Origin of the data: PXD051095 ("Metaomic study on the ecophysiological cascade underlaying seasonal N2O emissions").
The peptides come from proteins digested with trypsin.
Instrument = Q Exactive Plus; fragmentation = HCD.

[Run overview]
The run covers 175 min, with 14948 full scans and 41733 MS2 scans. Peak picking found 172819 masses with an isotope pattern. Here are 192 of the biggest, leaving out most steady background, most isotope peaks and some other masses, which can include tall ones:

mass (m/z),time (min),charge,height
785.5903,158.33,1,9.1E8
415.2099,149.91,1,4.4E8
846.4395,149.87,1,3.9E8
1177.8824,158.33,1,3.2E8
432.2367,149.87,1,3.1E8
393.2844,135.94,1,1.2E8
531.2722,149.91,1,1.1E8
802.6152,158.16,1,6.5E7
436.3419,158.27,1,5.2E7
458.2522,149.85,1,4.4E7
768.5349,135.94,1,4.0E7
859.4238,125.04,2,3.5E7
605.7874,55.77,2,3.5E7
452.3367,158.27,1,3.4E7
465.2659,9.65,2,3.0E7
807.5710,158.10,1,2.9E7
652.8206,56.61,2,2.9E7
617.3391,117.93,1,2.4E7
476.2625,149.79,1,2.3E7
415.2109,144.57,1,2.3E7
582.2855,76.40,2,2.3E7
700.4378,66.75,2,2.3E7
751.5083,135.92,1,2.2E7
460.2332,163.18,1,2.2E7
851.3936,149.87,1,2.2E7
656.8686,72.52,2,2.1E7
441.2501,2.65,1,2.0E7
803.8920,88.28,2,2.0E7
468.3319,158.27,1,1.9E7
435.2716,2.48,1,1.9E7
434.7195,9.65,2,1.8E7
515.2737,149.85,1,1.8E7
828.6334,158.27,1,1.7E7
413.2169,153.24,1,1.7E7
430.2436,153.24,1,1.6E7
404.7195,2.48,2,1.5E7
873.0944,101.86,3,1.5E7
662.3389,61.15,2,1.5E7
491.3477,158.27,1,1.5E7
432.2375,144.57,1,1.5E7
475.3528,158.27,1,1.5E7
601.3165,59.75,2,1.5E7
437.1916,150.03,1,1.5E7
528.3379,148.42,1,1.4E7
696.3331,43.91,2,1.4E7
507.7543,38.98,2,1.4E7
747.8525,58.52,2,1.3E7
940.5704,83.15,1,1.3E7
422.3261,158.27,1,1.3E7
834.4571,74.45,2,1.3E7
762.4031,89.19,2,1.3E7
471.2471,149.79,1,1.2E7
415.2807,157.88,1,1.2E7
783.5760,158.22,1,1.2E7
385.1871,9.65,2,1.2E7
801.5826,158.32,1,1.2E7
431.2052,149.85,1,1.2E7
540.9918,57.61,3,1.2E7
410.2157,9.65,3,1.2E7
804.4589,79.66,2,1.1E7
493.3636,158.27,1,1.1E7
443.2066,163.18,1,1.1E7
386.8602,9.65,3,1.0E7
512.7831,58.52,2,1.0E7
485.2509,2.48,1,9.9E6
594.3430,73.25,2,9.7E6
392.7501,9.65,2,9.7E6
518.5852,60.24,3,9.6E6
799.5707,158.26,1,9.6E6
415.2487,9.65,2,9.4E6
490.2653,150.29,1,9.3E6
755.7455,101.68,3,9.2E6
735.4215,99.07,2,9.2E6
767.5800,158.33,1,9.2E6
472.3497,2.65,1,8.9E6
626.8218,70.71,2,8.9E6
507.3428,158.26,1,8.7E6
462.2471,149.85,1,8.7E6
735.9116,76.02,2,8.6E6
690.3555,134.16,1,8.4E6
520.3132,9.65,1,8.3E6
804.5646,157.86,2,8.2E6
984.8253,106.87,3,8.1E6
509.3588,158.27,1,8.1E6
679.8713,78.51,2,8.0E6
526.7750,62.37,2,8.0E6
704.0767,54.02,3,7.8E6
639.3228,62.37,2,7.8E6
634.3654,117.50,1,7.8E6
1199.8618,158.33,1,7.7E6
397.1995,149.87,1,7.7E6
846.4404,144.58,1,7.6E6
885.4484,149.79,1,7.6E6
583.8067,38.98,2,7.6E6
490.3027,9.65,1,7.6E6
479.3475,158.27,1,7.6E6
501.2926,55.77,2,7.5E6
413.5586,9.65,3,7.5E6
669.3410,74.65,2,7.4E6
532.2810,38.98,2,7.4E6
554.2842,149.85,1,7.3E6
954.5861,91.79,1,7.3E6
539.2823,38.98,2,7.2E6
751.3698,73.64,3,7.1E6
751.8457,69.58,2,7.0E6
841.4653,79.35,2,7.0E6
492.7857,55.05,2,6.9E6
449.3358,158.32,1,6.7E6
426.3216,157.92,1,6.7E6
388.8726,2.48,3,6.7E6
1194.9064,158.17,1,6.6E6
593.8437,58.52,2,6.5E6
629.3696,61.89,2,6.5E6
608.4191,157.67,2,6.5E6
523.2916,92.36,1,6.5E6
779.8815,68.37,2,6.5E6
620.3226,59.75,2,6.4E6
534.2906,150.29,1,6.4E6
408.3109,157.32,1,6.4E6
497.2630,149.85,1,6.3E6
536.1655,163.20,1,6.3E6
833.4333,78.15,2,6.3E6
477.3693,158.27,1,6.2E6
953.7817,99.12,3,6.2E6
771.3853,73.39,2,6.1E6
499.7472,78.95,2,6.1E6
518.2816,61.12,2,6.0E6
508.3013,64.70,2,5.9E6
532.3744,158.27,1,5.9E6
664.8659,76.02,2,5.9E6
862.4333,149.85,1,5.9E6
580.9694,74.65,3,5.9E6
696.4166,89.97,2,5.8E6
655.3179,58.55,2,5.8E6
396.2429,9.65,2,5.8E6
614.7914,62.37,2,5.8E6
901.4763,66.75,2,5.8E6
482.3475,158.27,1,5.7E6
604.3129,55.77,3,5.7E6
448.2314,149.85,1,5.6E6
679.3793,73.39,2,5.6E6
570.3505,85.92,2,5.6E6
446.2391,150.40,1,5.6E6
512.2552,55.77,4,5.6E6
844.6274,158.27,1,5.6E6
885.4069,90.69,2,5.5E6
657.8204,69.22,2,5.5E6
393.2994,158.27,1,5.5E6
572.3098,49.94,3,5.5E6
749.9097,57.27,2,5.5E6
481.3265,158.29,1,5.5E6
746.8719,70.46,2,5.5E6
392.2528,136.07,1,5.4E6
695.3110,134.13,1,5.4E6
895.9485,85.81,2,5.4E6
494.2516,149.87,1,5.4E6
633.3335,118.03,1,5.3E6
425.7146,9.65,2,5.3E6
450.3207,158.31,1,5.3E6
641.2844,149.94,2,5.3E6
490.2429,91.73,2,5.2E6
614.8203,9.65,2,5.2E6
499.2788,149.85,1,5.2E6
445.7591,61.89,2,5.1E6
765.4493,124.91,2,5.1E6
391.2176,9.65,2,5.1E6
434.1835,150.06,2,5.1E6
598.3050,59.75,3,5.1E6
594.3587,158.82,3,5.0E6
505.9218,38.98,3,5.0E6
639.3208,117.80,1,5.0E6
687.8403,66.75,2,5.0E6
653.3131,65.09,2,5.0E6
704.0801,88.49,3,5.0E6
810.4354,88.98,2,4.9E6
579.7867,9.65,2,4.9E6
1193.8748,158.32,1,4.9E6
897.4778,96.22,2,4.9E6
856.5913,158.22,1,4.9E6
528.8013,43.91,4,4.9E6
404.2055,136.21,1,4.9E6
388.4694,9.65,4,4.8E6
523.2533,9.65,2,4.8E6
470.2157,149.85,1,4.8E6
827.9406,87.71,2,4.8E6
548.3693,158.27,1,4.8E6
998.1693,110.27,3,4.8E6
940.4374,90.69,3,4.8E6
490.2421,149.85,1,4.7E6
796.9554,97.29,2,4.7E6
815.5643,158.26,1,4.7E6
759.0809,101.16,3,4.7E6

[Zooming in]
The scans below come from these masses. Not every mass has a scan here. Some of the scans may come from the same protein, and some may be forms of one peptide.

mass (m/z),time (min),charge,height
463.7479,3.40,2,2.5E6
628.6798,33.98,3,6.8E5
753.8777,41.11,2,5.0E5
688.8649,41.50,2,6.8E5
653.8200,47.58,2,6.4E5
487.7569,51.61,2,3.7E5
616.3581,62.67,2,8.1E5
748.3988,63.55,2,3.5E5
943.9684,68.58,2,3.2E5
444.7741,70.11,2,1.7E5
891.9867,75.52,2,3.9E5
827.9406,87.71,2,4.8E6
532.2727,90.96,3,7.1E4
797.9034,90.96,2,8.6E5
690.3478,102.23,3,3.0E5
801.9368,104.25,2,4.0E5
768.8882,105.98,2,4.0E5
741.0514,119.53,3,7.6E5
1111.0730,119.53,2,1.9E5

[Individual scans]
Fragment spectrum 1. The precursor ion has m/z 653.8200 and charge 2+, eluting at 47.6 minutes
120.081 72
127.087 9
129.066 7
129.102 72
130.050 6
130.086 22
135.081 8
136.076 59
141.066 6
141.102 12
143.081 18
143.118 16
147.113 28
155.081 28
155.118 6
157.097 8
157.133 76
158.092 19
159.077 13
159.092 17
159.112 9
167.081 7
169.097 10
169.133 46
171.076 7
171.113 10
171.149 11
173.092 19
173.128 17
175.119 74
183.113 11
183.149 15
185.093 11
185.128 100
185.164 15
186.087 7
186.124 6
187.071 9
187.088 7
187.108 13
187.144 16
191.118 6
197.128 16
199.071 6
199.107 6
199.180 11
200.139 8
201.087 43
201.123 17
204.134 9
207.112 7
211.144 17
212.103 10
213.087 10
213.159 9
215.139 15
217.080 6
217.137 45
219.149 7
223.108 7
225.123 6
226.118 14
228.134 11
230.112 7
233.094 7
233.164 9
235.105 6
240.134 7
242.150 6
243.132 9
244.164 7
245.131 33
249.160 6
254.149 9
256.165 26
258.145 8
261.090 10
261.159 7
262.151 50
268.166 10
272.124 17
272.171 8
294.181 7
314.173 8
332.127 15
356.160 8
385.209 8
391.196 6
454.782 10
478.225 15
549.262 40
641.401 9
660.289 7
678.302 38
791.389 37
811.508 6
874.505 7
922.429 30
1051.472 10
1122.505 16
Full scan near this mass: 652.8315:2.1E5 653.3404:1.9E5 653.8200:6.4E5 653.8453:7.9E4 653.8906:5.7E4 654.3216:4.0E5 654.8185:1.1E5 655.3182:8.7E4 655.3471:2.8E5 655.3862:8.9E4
Best hit: LAAEMLEASESR
Confidence: very strong
Runners-up: none
Source protein: 30S ribosomal protein S7 (ACCUM_1380, A0A5S4F3Q8, Candidatus Accumulibacter)
Assignments: a2 = 157.133, y1-NH3 = 158.092, y1 = 175.119, b2 = 185.128, b3 = 256.165, y2 = 262.151, int AAE = 272.124, int LEA = 314.173, int AEM = 332.127, b4 = 385.209, y3 = 391.196, y4 = 478.225, y5 = 549.262, y6-H2O = 660.289, y6 = 678.302, y7 = 791.389, y8 = 922.429, y9 = 1051.472, y10 = 1122.505

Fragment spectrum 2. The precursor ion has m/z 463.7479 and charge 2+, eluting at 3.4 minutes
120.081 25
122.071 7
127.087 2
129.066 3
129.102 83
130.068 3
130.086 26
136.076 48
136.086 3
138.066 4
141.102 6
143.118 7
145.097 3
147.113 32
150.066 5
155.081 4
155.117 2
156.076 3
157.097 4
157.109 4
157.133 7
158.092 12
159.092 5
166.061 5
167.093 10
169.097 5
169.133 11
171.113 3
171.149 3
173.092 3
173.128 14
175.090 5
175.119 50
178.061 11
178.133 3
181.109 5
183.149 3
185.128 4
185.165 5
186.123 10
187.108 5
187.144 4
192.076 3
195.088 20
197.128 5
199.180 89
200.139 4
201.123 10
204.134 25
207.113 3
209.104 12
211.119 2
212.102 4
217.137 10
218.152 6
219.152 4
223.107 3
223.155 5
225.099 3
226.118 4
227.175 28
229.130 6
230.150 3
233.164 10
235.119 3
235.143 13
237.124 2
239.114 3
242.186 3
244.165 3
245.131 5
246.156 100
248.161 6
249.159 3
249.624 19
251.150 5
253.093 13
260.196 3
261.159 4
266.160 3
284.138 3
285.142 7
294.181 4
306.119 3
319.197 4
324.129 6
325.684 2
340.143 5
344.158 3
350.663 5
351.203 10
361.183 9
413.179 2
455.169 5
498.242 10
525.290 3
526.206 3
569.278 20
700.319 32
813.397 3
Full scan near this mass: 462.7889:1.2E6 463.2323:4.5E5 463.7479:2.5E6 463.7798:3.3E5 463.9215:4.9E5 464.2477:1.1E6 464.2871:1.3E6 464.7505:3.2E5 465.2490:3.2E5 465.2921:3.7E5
Best hit: LIMAHDAR
Confidence: very strong
Runners-up: none
Source protein: Tetraheme cytochrome c subunit of nitrate or TMAO reductase (SAMN05421863_107216, A0A1I4UXC6, Nitrosomonas communis)
Assignments: y1-H2O = 157.109, y1-NH3 = 158.092, y1 = 175.119, a2 = 199.180, b2 = 227.175, y2-NH3 = 229.130, y2 = 246.156, y4^2 = 249.624, y5^2 = 285.142, int AHD = 324.129, int MAH = 340.143, y3-NH3 = 344.158, y6^2 = 350.663, y3 = 361.183, int MAHD = 455.169, y4 = 498.242, y5 = 569.278, y6 = 700.319, y7 = 813.397

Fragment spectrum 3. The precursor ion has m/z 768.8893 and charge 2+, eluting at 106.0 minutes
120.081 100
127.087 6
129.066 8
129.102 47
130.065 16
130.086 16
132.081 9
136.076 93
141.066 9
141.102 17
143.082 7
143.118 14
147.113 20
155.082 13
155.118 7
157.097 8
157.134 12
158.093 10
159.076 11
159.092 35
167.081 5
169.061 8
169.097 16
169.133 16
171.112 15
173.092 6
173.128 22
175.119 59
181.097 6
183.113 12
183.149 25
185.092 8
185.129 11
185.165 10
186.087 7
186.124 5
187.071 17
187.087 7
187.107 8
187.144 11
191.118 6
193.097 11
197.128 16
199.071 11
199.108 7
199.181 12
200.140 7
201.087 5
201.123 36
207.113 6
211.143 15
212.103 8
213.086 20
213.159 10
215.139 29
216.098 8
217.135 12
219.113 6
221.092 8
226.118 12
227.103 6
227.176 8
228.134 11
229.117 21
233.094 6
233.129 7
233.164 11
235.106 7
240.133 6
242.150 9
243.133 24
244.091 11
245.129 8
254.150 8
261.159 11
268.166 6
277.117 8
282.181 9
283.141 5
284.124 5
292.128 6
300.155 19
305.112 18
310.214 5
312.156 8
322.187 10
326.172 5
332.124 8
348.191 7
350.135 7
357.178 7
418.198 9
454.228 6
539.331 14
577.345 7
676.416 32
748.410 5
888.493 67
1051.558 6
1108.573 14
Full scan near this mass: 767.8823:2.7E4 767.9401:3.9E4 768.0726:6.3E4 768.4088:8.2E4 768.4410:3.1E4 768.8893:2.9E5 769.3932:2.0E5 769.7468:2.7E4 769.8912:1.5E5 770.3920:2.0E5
Best hit: ADIEGYPDVAALFR
Confidence: very strong
Runners-up: none
Source protein: Rubrerythrin (IPN02_14805, A0A936ND13, Candidatus Neomicrothrix)
Assignments: immonium F = 120.081, immonium Y = 136.076, y1-NH3 = 158.093, a2 = 159.076, b2-H2O = 169.061, y1 = 175.119, b2 = 187.071, int VAA = 242.150, b3 = 300.155, int PDV = 312.156, y2 = 322.187, int EGY-H2O = 332.124, int EGY = 350.135, int DVAA = 357.178, int PDVAA = 454.228, y5 = 577.345, y6 = 676.416, y8 = 888.493, y9 = 1051.558, y10 = 1108.573

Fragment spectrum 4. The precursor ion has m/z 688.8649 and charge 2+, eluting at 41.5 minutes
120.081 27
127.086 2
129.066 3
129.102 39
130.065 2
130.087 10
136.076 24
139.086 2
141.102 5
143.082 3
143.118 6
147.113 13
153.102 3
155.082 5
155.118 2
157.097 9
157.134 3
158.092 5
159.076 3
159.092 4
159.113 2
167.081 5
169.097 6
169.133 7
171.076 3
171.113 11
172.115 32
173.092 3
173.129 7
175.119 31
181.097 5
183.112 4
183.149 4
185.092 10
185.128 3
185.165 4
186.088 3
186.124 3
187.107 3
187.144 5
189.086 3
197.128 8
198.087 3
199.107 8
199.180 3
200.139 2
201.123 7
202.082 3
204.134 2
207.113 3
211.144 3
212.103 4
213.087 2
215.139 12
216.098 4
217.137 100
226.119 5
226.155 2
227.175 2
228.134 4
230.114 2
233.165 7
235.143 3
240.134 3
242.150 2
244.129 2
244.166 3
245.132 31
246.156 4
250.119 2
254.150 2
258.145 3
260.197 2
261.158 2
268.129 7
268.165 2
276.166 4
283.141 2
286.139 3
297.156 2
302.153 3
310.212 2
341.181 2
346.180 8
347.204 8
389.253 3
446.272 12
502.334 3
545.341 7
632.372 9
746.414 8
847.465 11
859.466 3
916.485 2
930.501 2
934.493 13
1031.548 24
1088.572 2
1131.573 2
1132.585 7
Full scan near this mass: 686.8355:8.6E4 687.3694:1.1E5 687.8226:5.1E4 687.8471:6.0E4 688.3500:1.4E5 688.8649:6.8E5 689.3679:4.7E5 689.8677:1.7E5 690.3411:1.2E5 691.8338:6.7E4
Best hit: MITPSTNSVVTAR
Confidence: very strong
Runners-up: none
Source protein: Putative autotransporter protein (ACCUM_0200, A0A5S4F5J8, Candidatus Accumulibacter)
Assignments: y1-NH3 = 158.092, y1 = 175.119, a2 = 217.137, b2 = 245.132, y2 = 246.156, int TPS-H2O = 268.129, int TPS = 286.139, b3 = 346.180, y3 = 347.204, y4 = 446.272, y5 = 545.341, y6 = 632.372, y7 = 746.414, y8 = 847.465, y9-H2O = 916.485, y9 = 934.493, y10 = 1031.548, b11 = 1131.573, y11 = 1132.585

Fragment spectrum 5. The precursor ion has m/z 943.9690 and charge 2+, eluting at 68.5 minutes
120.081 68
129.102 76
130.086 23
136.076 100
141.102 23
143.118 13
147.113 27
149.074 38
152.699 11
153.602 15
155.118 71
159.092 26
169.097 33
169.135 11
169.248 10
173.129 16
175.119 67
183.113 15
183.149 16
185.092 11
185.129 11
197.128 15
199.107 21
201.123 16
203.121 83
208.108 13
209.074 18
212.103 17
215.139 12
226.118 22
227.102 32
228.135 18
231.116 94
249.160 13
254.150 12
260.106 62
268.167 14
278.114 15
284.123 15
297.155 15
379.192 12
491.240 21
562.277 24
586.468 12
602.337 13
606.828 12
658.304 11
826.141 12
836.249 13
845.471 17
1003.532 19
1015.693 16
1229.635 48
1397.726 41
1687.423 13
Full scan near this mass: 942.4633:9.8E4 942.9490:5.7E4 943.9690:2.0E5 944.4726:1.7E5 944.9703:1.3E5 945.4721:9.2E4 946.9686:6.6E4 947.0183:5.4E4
Best hit: VMMQPAPEGTGIIAGGAMR
Confidence: strong
Runners-up: none
Source protein: Small ribosomal subunit protein uS5 (rpsE_1, A0A080M0I7, Candidatus Accumulibacter)
Assignments: y1 = 175.119, a2 = 203.121, b2 = 231.116, int GAM = 260.106, int PEG = 284.123, int QPA = 297.155, y5 = 491.240, y6 = 562.277, b6 = 658.304, y9 = 845.471, y11 = 1003.532, y13 = 1229.635, y15 = 1397.726

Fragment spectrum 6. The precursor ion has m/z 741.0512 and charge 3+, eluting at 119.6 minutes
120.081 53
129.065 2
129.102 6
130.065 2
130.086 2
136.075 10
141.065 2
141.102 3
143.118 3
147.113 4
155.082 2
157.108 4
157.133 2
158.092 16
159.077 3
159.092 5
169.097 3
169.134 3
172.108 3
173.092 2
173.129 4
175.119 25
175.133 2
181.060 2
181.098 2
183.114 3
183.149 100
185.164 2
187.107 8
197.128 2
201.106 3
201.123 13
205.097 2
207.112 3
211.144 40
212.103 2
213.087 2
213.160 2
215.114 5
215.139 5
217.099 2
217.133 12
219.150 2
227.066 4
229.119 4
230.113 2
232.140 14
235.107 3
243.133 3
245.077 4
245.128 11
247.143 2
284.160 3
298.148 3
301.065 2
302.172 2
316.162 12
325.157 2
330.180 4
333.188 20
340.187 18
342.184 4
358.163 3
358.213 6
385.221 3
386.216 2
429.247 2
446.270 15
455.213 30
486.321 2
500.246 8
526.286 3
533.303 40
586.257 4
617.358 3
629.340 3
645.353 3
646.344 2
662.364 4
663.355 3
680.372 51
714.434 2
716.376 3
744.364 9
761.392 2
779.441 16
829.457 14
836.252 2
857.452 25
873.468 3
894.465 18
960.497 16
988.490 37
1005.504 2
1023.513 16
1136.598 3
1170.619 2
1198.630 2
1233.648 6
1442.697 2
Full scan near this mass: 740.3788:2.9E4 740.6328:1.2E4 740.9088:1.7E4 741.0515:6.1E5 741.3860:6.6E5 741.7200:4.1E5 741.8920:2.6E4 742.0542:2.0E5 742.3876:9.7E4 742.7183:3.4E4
Best hit: DLDRPFLMPIEDVFSITGR
Confidence: very strong
Runners-up: none
Source protein: Elongation factor Tu (tuf, A0A936NAC7, Candidatus Neomicrothrix)
Assignments: immonium F = 120.081, int TG-H2O = 141.065, y1-H2O = 157.108, y1-NH3 = 158.092, int TG = 159.077, y1 = 175.119, int PI-CO = 183.149, int IT-H2O = 197.128, a2 = 201.123, int FS-CO = 207.112, int PI = 211.144, y2-NH3 = 215.114, int IT = 215.139, int PF-CO = 217.133, int VF-CO = 219.150, int ED-H2O = 227.066, b2 = 229.119, y2 = 232.140, int FS = 235.107, int IE = 243.133, int ED = 245.077, int PF = 245.128, int VF = 247.143, int SIT-H2O = 284.160, int SIT = 302.172, y3-NH3 = 316.162, y3 = 333.188, int PIE = 340.187, int LMP = 342.184, int IED = 358.163, int PFL = 358.213, int LDR = 385.221, y4-NH3 = 429.247, y4 = 446.270, int PIED = 455.213, b4 = 500.246, y5 = 533.303, y6-H2O = 662.364, y6 = 680.372, a6 = 716.376, b6 = 744.364, y7 = 779.441, a7 = 829.457, b7 = 857.452, y8 = 894.465, a8 = 960.497, b8 = 988.490, y9-H2O = 1005.504, y9 = 1023.513, y10 = 1136.598, b10 = 1198.630, y11 = 1233.648, b12 = 1442.697

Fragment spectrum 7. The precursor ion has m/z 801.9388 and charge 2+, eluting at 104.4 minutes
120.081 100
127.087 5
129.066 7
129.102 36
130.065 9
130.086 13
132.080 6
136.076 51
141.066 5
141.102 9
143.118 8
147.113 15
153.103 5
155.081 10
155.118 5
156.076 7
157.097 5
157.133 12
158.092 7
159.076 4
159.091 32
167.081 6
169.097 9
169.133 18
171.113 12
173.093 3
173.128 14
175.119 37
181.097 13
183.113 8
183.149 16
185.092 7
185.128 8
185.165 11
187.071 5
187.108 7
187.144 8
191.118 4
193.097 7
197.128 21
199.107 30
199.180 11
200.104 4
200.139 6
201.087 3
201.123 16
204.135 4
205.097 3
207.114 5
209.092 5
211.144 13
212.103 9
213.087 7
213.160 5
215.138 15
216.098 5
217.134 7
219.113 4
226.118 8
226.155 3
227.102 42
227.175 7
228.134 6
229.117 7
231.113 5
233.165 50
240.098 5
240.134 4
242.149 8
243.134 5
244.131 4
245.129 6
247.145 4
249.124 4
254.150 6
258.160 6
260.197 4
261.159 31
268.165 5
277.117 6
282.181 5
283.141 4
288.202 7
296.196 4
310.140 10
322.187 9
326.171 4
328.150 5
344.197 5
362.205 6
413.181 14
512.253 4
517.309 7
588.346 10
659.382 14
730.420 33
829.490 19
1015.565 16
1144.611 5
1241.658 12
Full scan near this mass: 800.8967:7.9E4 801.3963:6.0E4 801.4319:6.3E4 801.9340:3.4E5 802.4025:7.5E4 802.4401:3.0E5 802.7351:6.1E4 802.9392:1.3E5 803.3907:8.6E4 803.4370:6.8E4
Best hit: FLTPEWVAAATQLR
Confidence: very strong
Runners-up: none
Source protein: SCP2 domain-containing protein (BN381_10089, R4YVQ5, Candidatus Neomicrothrix)
Assignments: immonium F = 120.081, y1-NH3 = 158.092, immonium W = 159.091, y1 = 175.119, int AAT-H2O = 226.118, a2 = 233.165, int VAA = 242.149, int AAT = 244.131, b2 = 261.159, y2 = 288.202, int TPE-H2O = 310.140, int TPE = 328.150, b3-H2O = 344.197, b3 = 362.205, int PEW = 413.181, int PEWV = 512.253, y4 = 517.309, y5 = 588.346, y6 = 659.382, y7 = 730.420, y8 = 829.490, y9 = 1015.565, y10 = 1144.611, y11 = 1241.658

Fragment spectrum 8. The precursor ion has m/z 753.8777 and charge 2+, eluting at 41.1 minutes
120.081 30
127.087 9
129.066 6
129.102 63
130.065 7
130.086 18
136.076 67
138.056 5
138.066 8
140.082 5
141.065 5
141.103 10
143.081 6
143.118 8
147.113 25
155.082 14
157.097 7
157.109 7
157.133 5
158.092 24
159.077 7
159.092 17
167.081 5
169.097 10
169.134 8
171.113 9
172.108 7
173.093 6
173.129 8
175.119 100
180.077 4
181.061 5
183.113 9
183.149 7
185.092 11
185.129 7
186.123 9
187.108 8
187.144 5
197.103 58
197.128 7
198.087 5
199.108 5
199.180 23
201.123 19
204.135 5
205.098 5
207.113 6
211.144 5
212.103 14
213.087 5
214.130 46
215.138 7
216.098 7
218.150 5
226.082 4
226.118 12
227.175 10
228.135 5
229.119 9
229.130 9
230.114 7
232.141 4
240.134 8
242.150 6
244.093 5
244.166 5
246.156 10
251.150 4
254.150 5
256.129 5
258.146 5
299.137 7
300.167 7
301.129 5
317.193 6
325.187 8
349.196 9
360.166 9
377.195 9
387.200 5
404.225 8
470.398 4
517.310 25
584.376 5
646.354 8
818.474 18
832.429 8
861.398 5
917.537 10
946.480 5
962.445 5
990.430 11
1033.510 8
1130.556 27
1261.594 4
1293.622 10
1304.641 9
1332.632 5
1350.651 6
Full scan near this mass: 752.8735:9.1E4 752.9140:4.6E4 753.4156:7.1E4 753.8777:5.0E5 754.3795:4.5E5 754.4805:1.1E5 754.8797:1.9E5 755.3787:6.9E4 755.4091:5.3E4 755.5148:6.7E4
Best hit: GRYPTNWDLSAAR
Confidence: very strong
Runners-up: none
Source protein: Inner membrane lipoprotein YiaD (yiaD_2, A0A080M5L4, Candidatus Accumulibacter)
Assignments: immonium Y = 136.076, int SA-H2O = 141.065, int AA = 143.081, y1-H2O = 157.109, y1-NH3 = 158.092, int SA = 159.077, immonium W = 159.092, int PT-CO = 171.113, int LS-CO = 173.129, y1 = 175.119, int LS-H2O = 183.113, b2-NH3 = 197.103, int TN-H2O = 198.087, int PT = 199.108, int LS = 201.123, int SAA-H2O = 212.103, b2 = 214.130, int TN = 216.098, int DL = 229.119, y2-NH3 = 229.130, int SAA = 230.114, y2 = 246.156, y3-NH3 = 300.167, int NW = 301.129, y3 = 317.193, a3 = 349.196, b3-NH3 = 360.166, b3 = 377.195, y4-NH3 = 387.200, y4 = 404.225, y5 = 517.310, y9 = 1033.510, y10 = 1130.556, b11 = 1261.594, y11 = 1293.622, a12 = 1304.641, b12 = 1332.632

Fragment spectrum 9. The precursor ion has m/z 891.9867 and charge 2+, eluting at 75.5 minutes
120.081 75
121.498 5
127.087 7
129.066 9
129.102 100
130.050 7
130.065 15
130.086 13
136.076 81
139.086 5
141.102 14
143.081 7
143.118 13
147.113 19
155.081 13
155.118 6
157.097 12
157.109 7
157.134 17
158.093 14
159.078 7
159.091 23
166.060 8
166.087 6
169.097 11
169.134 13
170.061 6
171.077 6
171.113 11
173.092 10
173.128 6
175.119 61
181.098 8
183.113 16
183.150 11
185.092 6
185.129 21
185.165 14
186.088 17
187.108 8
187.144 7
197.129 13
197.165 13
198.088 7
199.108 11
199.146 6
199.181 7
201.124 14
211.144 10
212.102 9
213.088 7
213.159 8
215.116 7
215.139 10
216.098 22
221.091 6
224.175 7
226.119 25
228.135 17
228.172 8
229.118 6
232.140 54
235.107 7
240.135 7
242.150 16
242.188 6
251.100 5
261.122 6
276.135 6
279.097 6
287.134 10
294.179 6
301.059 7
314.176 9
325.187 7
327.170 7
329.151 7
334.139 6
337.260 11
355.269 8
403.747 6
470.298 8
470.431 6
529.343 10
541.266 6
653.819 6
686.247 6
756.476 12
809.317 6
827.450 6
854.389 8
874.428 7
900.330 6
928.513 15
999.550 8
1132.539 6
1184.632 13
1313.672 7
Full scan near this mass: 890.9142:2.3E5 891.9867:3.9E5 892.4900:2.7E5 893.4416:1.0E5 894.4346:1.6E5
Best hit: KLLDEGQAGDNIGALLR
Confidence: strong
Runners-up: none
Source protein: Elongation factor Tu (tuf, A0A936NAC7, Candidatus Neomicrothrix)
Assignments: y1-H2O = 157.109, y1-NH3 = 158.093, y1 = 175.119, b2-H2O = 224.175, b2 = 242.188, b3-H2O = 337.260, b3 = 355.269, b4 = 470.298, y5 = 529.343, y7 = 756.476, y9 = 928.513, y10 = 999.550, y12 = 1184.632, y13 = 1313.672

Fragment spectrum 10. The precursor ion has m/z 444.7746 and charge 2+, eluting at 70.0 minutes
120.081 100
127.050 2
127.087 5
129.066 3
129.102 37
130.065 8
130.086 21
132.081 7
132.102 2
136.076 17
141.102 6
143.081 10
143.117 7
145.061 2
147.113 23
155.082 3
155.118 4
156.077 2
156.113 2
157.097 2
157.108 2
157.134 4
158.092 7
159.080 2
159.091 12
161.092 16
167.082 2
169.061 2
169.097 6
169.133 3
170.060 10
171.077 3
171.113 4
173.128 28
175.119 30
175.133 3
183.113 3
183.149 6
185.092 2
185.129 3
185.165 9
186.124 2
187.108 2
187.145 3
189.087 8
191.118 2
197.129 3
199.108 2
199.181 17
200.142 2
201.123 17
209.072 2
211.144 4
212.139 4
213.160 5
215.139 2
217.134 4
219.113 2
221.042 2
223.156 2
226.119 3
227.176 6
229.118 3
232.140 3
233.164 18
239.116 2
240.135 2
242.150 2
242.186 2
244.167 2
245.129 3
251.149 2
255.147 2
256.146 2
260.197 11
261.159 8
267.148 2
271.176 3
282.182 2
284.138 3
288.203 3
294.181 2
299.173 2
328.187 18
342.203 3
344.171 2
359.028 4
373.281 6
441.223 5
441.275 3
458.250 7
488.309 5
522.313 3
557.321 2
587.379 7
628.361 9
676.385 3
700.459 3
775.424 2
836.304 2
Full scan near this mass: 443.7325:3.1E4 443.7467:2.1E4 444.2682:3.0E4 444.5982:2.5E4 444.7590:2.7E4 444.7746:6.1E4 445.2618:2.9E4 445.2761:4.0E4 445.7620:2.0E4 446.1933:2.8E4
Best hit: none found

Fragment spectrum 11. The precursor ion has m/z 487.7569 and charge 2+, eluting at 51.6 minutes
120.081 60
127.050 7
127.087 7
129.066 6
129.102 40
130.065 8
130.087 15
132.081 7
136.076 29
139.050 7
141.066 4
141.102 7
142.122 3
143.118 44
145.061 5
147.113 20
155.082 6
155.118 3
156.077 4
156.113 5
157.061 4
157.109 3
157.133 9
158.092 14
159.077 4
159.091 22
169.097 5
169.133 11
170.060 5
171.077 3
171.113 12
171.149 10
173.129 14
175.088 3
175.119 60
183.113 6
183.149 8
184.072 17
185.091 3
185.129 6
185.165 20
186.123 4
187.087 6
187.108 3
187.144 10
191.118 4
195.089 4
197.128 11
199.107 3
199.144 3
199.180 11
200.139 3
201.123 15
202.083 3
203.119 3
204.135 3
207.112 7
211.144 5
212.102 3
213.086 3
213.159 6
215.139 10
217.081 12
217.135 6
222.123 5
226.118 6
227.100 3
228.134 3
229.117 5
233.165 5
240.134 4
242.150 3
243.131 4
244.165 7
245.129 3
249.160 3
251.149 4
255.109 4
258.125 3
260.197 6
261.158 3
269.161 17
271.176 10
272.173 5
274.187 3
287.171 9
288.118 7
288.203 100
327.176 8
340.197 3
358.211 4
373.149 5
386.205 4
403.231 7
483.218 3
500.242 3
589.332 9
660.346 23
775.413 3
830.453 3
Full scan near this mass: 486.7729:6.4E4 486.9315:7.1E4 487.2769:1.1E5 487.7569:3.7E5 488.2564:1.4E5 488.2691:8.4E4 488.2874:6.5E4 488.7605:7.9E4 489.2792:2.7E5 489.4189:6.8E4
Best hit: GSGIAWDLR
Confidence: strong
Runners-up: none
Source protein: NADH-quinone oxidoreductase subunit D (nuoD, A0A5S4EK35, Candidatus Accumulibacter)
Assignments: b2-H2O = 127.050, b2 = 145.061, y1-H2O = 157.109, y1-NH3 = 158.092, immonium W = 159.091, y1 = 175.119, b3-H2O = 184.072, b3 = 202.083, int GIA = 242.150, y2-NH3 = 271.176, y2 = 288.203, a5 = 358.211, int AWD = 373.149, b5 = 386.205, y3 = 403.231, y5 = 660.346, y7 = 830.453

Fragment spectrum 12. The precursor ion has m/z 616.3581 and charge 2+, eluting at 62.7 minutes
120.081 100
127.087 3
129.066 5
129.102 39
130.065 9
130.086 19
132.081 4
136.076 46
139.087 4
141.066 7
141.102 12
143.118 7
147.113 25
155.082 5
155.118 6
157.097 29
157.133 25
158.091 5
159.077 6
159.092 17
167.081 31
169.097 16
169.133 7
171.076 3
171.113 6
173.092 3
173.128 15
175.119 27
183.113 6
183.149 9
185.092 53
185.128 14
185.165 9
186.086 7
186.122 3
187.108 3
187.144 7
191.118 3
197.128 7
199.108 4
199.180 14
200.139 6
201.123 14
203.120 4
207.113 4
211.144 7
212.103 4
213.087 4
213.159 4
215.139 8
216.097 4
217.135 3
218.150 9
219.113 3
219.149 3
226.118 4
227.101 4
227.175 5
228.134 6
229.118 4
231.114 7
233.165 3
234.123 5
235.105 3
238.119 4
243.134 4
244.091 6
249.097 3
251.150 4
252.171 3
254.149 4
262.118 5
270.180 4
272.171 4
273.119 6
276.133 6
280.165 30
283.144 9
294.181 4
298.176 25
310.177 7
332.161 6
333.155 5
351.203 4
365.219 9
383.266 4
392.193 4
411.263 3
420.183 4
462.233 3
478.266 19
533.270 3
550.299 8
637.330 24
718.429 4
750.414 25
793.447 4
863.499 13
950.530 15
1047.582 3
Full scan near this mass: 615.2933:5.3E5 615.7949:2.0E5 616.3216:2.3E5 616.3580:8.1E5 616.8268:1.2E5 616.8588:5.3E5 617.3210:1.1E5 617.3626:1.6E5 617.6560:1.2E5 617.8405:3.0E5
Best hit: IAPSILSANFAK
Confidence: weak
Runners-up: LAPSILSANFAK, weak
I/L variants: identical fragment masses.
Source protein: Ribulose-phosphate 3-epimerase (rpe, A0A286A5V4, Nitrosomonas ureae)
Assignments (first sequence): immonium F = 120.081, y1-H2O = 129.102, y1-NH3 = 130.086, y1 = 147.113, a2 = 157.133, b2 = 185.128, y2-H2O = 200.139, y2-NH3 = 201.123, y2 = 218.150, int SAN = 273.119, int PSI-H2O = 280.165, int PSI = 298.176, int ANF = 333.155, b4-H2O = 351.203, y3 = 365.219, int PSIL = 411.263, y4-NH3 = 462.233, y5-NH3 = 533.270, y5 = 550.299, y6 = 637.330, y7 = 750.414, y8 = 863.499, y9 = 950.530, y10 = 1047.582

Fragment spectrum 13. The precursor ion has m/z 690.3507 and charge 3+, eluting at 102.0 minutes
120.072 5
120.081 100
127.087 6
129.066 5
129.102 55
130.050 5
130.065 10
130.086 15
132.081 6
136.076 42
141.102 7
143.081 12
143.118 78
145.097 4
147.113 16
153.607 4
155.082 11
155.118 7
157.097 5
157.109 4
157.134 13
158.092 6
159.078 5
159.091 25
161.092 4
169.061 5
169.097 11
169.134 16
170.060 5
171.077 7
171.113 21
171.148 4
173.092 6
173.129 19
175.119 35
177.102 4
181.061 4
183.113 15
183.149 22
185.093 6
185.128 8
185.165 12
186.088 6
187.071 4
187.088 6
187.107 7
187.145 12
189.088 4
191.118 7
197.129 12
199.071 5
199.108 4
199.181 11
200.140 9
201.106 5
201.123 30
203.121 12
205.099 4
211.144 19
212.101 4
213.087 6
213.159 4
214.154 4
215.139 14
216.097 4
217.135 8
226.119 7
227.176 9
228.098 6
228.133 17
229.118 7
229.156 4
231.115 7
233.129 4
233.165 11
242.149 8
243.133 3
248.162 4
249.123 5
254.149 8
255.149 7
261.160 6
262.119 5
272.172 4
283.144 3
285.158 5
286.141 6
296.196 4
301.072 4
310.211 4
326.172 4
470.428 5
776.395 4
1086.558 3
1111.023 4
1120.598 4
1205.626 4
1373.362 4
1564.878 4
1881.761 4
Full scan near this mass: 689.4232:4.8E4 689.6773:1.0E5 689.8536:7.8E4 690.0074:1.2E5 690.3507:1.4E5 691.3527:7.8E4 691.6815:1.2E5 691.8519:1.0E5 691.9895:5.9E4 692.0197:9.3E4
Best hit: not identified

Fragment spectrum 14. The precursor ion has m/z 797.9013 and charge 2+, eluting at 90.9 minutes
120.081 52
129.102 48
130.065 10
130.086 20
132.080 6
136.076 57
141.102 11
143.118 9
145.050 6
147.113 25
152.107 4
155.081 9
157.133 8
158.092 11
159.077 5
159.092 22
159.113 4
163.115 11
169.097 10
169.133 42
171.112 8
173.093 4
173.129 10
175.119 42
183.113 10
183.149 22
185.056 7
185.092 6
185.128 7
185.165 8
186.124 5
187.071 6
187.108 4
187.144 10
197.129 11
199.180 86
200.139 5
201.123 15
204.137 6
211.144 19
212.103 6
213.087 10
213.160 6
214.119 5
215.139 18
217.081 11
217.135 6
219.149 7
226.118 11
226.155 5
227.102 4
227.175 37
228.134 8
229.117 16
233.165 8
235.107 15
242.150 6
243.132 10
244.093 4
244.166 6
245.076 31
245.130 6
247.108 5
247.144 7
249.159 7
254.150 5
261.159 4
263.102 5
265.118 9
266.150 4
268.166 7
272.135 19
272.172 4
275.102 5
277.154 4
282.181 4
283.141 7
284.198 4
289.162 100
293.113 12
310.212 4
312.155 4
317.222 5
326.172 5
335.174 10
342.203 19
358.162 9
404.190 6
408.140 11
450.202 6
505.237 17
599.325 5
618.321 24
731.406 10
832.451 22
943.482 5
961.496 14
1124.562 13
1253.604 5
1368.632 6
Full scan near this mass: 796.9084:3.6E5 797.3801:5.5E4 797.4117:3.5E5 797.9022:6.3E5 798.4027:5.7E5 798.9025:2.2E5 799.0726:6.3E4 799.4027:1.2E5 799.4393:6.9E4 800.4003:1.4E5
Best hit: LLDEYETLLTDNR
Confidence: very strong
Runners-up: none
Source protein: NADH-quinone oxidoreductase subunit D (nuoD, A0A5S4EK35, Candidatus Accumulibacter)
Assignments: immonium Y = 136.076, y1-NH3 = 158.092, y1 = 175.119, a2 = 199.180, b2 = 227.175, y2-NH3 = 272.135, y2 = 289.162, b3 = 342.203, int LDE = 358.162, y3 = 404.190, int DEY = 408.140, y4 = 505.237, y5 = 618.321, y6 = 731.406, y7 = 832.451, y8-H2O = 943.482, y8 = 961.496, y9 = 1124.562, y10 = 1253.604, y11 = 1368.632

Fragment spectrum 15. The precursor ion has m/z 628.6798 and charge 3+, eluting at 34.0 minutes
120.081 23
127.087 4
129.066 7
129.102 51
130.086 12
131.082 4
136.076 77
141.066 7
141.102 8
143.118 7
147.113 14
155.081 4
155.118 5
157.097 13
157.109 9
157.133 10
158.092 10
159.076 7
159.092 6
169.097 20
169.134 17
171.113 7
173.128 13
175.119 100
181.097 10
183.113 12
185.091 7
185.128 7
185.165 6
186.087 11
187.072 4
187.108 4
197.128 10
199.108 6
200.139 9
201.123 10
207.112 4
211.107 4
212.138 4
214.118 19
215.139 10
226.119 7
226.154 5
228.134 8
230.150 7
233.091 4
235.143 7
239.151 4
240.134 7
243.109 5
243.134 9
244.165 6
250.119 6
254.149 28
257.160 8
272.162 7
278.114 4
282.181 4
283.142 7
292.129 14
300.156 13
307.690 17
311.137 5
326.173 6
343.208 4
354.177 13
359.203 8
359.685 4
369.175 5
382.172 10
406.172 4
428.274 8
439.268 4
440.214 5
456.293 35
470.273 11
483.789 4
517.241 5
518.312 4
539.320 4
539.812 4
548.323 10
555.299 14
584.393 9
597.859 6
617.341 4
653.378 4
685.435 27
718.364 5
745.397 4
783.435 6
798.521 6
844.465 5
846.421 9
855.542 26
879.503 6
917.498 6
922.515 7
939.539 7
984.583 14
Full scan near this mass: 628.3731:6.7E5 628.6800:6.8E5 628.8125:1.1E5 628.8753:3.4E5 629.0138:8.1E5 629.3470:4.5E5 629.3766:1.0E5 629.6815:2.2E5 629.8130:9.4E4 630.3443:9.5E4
Best hit: RVGGANYQVPVEVRPSR
Confidence: strong
Runners-up: none
Source protein: 30S ribosomal protein S7 (ACCUM_1380, A0A5S4F3Q8, Candidatus Accumulibacter)
Assignments: b2-NH3^2 = 120.081, immonium Y = 136.076, y1-H2O = 157.109, y1-NH3 = 158.092, y1 = 175.119, int GGA = 186.087, int VGG = 214.118, b2-NH3 = 239.151, int GAN = 243.109, y5^2 = 307.690, int PVE = 326.173, y3 = 359.203, b7^2 = 359.685, int NYQ = 406.172, y8^2 = 470.273, b6 = 555.299, b7 = 718.364, b8 = 846.421, y8-NH3 = 922.515, y8 = 939.539

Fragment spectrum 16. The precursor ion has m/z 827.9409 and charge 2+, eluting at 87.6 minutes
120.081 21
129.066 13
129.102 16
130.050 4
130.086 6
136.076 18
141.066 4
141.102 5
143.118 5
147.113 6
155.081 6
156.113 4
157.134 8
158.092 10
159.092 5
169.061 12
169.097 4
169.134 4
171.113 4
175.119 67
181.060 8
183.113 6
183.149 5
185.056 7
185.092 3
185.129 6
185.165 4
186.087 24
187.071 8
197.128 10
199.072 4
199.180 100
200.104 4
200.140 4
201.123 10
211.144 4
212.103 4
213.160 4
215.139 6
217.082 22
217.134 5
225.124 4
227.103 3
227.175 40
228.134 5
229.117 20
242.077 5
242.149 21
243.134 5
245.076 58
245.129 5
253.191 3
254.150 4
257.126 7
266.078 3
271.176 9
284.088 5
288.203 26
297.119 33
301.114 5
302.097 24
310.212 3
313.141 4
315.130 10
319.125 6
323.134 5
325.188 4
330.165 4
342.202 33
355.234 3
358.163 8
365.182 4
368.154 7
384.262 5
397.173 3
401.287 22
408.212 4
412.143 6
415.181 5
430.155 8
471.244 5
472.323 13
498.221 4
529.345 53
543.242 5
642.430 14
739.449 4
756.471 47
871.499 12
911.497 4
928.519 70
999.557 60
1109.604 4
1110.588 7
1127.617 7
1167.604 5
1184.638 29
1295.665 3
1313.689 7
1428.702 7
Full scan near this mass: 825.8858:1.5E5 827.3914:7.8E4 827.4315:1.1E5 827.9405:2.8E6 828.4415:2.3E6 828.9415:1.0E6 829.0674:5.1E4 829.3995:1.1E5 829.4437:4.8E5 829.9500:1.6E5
Against scan 9, this peptide measures about 128.09 Da lighter. The peaks in common include that scan's y1, y5, y7, y9, y10, y12 and y13. Shifted by that mass: scan 9's b3 to 227.175 (b2 here), b4 to 342.202 (b3 here).
Best hit: LLDEGQAGDNIGALLR
Confidence: very strong
Runners-up: none
Source protein: Elongation factor Tu (tuf, A0A936NAC7, Candidatus Neomicrothrix)
Assignments: int AG = 129.066, int IG-CO = 143.118, int AL-CO = 157.134, y1-NH3 = 158.092, int EG-H2O = 169.061, int IG = 171.113, y1 = 175.119, int AL = 185.129, int GQ = 186.087, int EG = 187.071, a2 = 199.180, int QA = 200.104, int NI-CO = 200.140, int LD-CO = 201.123, int DE-CO = 217.082, b2 = 227.175, int NI = 228.134, int LD = 229.117, int IGA = 242.149, int DE = 245.076, int GQA = 257.126, y2-NH3 = 271.176, int DEG-H2O = 284.088, y2 = 288.203, int EGQ-H2O = 297.119, int DEG = 302.097, int EGQ = 315.130, b3 = 342.202, int IGAL = 355.234, int LDE = 358.163, y3-NH3 = 384.262, y3 = 401.287, int LDEG = 415.181, int DEGQ = 430.155, b4 = 471.244, y4 = 472.323, y5 = 529.345, y6 = 642.430, y7-NH3 = 739.449, y7 = 756.471, y8 = 871.499, y9-NH3 = 911.497, y9 = 928.519, y10 = 999.557, y11-H2O = 1109.604, y11-NH3 = 1110.588, y11 = 1127.617, y12-NH3 = 1167.604, y12 = 1184.638, y13-H2O = 1295.665, y13 = 1313.689, y14 = 1428.702

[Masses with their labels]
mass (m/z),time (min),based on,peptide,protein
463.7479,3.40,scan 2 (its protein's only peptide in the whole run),LIMAHDAR,Tetraheme cytochrome c subunit of nitrate or TMAO reductase (A0A1I4UXC6) (rests on one peptide)
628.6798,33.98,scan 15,RVGGANYQVPVEVRPSR,30S ribosomal protein S7 (A0A5S4F3Q8)
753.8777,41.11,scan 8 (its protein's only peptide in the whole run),GRYPTNWDLSAAR,Inner membrane lipoprotein YiaD (A0A080M5L4) (rests on one peptide)
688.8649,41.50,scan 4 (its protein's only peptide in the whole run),MITPSTNSVVTAR,Putative autotransporter protein (A0A5S4F5J8) (rests on one peptide)
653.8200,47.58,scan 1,LAAEMLEASESR,30S ribosomal protein S7 (A0A5S4F3Q8)
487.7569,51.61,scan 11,GSGIAWDLR,nuoD
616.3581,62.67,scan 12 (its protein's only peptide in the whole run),IAPSILSANFAK (I or L uncertain),rpe (rests on one peptide)
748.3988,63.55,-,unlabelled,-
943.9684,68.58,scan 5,VMMQPAPEGTGIIAGGAMR,Small ribosomal subunit protein uS5 (A0A080M0I7)
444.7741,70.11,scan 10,unlabelled,-
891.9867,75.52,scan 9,KLLDEGQAGDNIGALLR,tuf
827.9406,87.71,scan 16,LLDEGQAGDNIGALLR,tuf
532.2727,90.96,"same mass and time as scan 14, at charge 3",LLDEYETLLTDNR,nuoD
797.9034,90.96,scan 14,LLDEYETLLTDNR,nuoD
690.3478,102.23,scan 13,unlabelled,-
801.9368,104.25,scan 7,FLTPEWVAAATQLR,SCP2 domain-containing protein (R4YVQ5)
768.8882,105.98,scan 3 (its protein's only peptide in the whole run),ADIEGYPDVAALFR,Rubrerythrin (A0A936ND13) (rests on one peptide)
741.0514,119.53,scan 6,DLDRPFLMPIEDVFSITGR,tuf
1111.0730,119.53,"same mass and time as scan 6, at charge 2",DLDRPFLMPIEDVFSITGR,tuf

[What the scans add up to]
- Scans 1 and 15: 2 peptides of 30S ribosomal protein S7 (ACCUM_1380, A0A5S4F3Q8, Candidatus Accumulibacter). These scans cover residues 49-65 and 90-101 of its 126 residues.
- Scans 6, 9 and 16: 3 peptides of Elongation factor Tu (tuf, A0A936NAC7, Candidatus Neomicrothrix). These scans cover residues 207-225 and 265-281 of its 395 residues.
- Scans 11 and 14: 2 peptides of NADH-quinone oxidoreductase subunit D (nuoD, A0A5S4EK35, Candidatus Accumulibacter). These scans cover residues 206-218 and 247-255 of its 417 residues.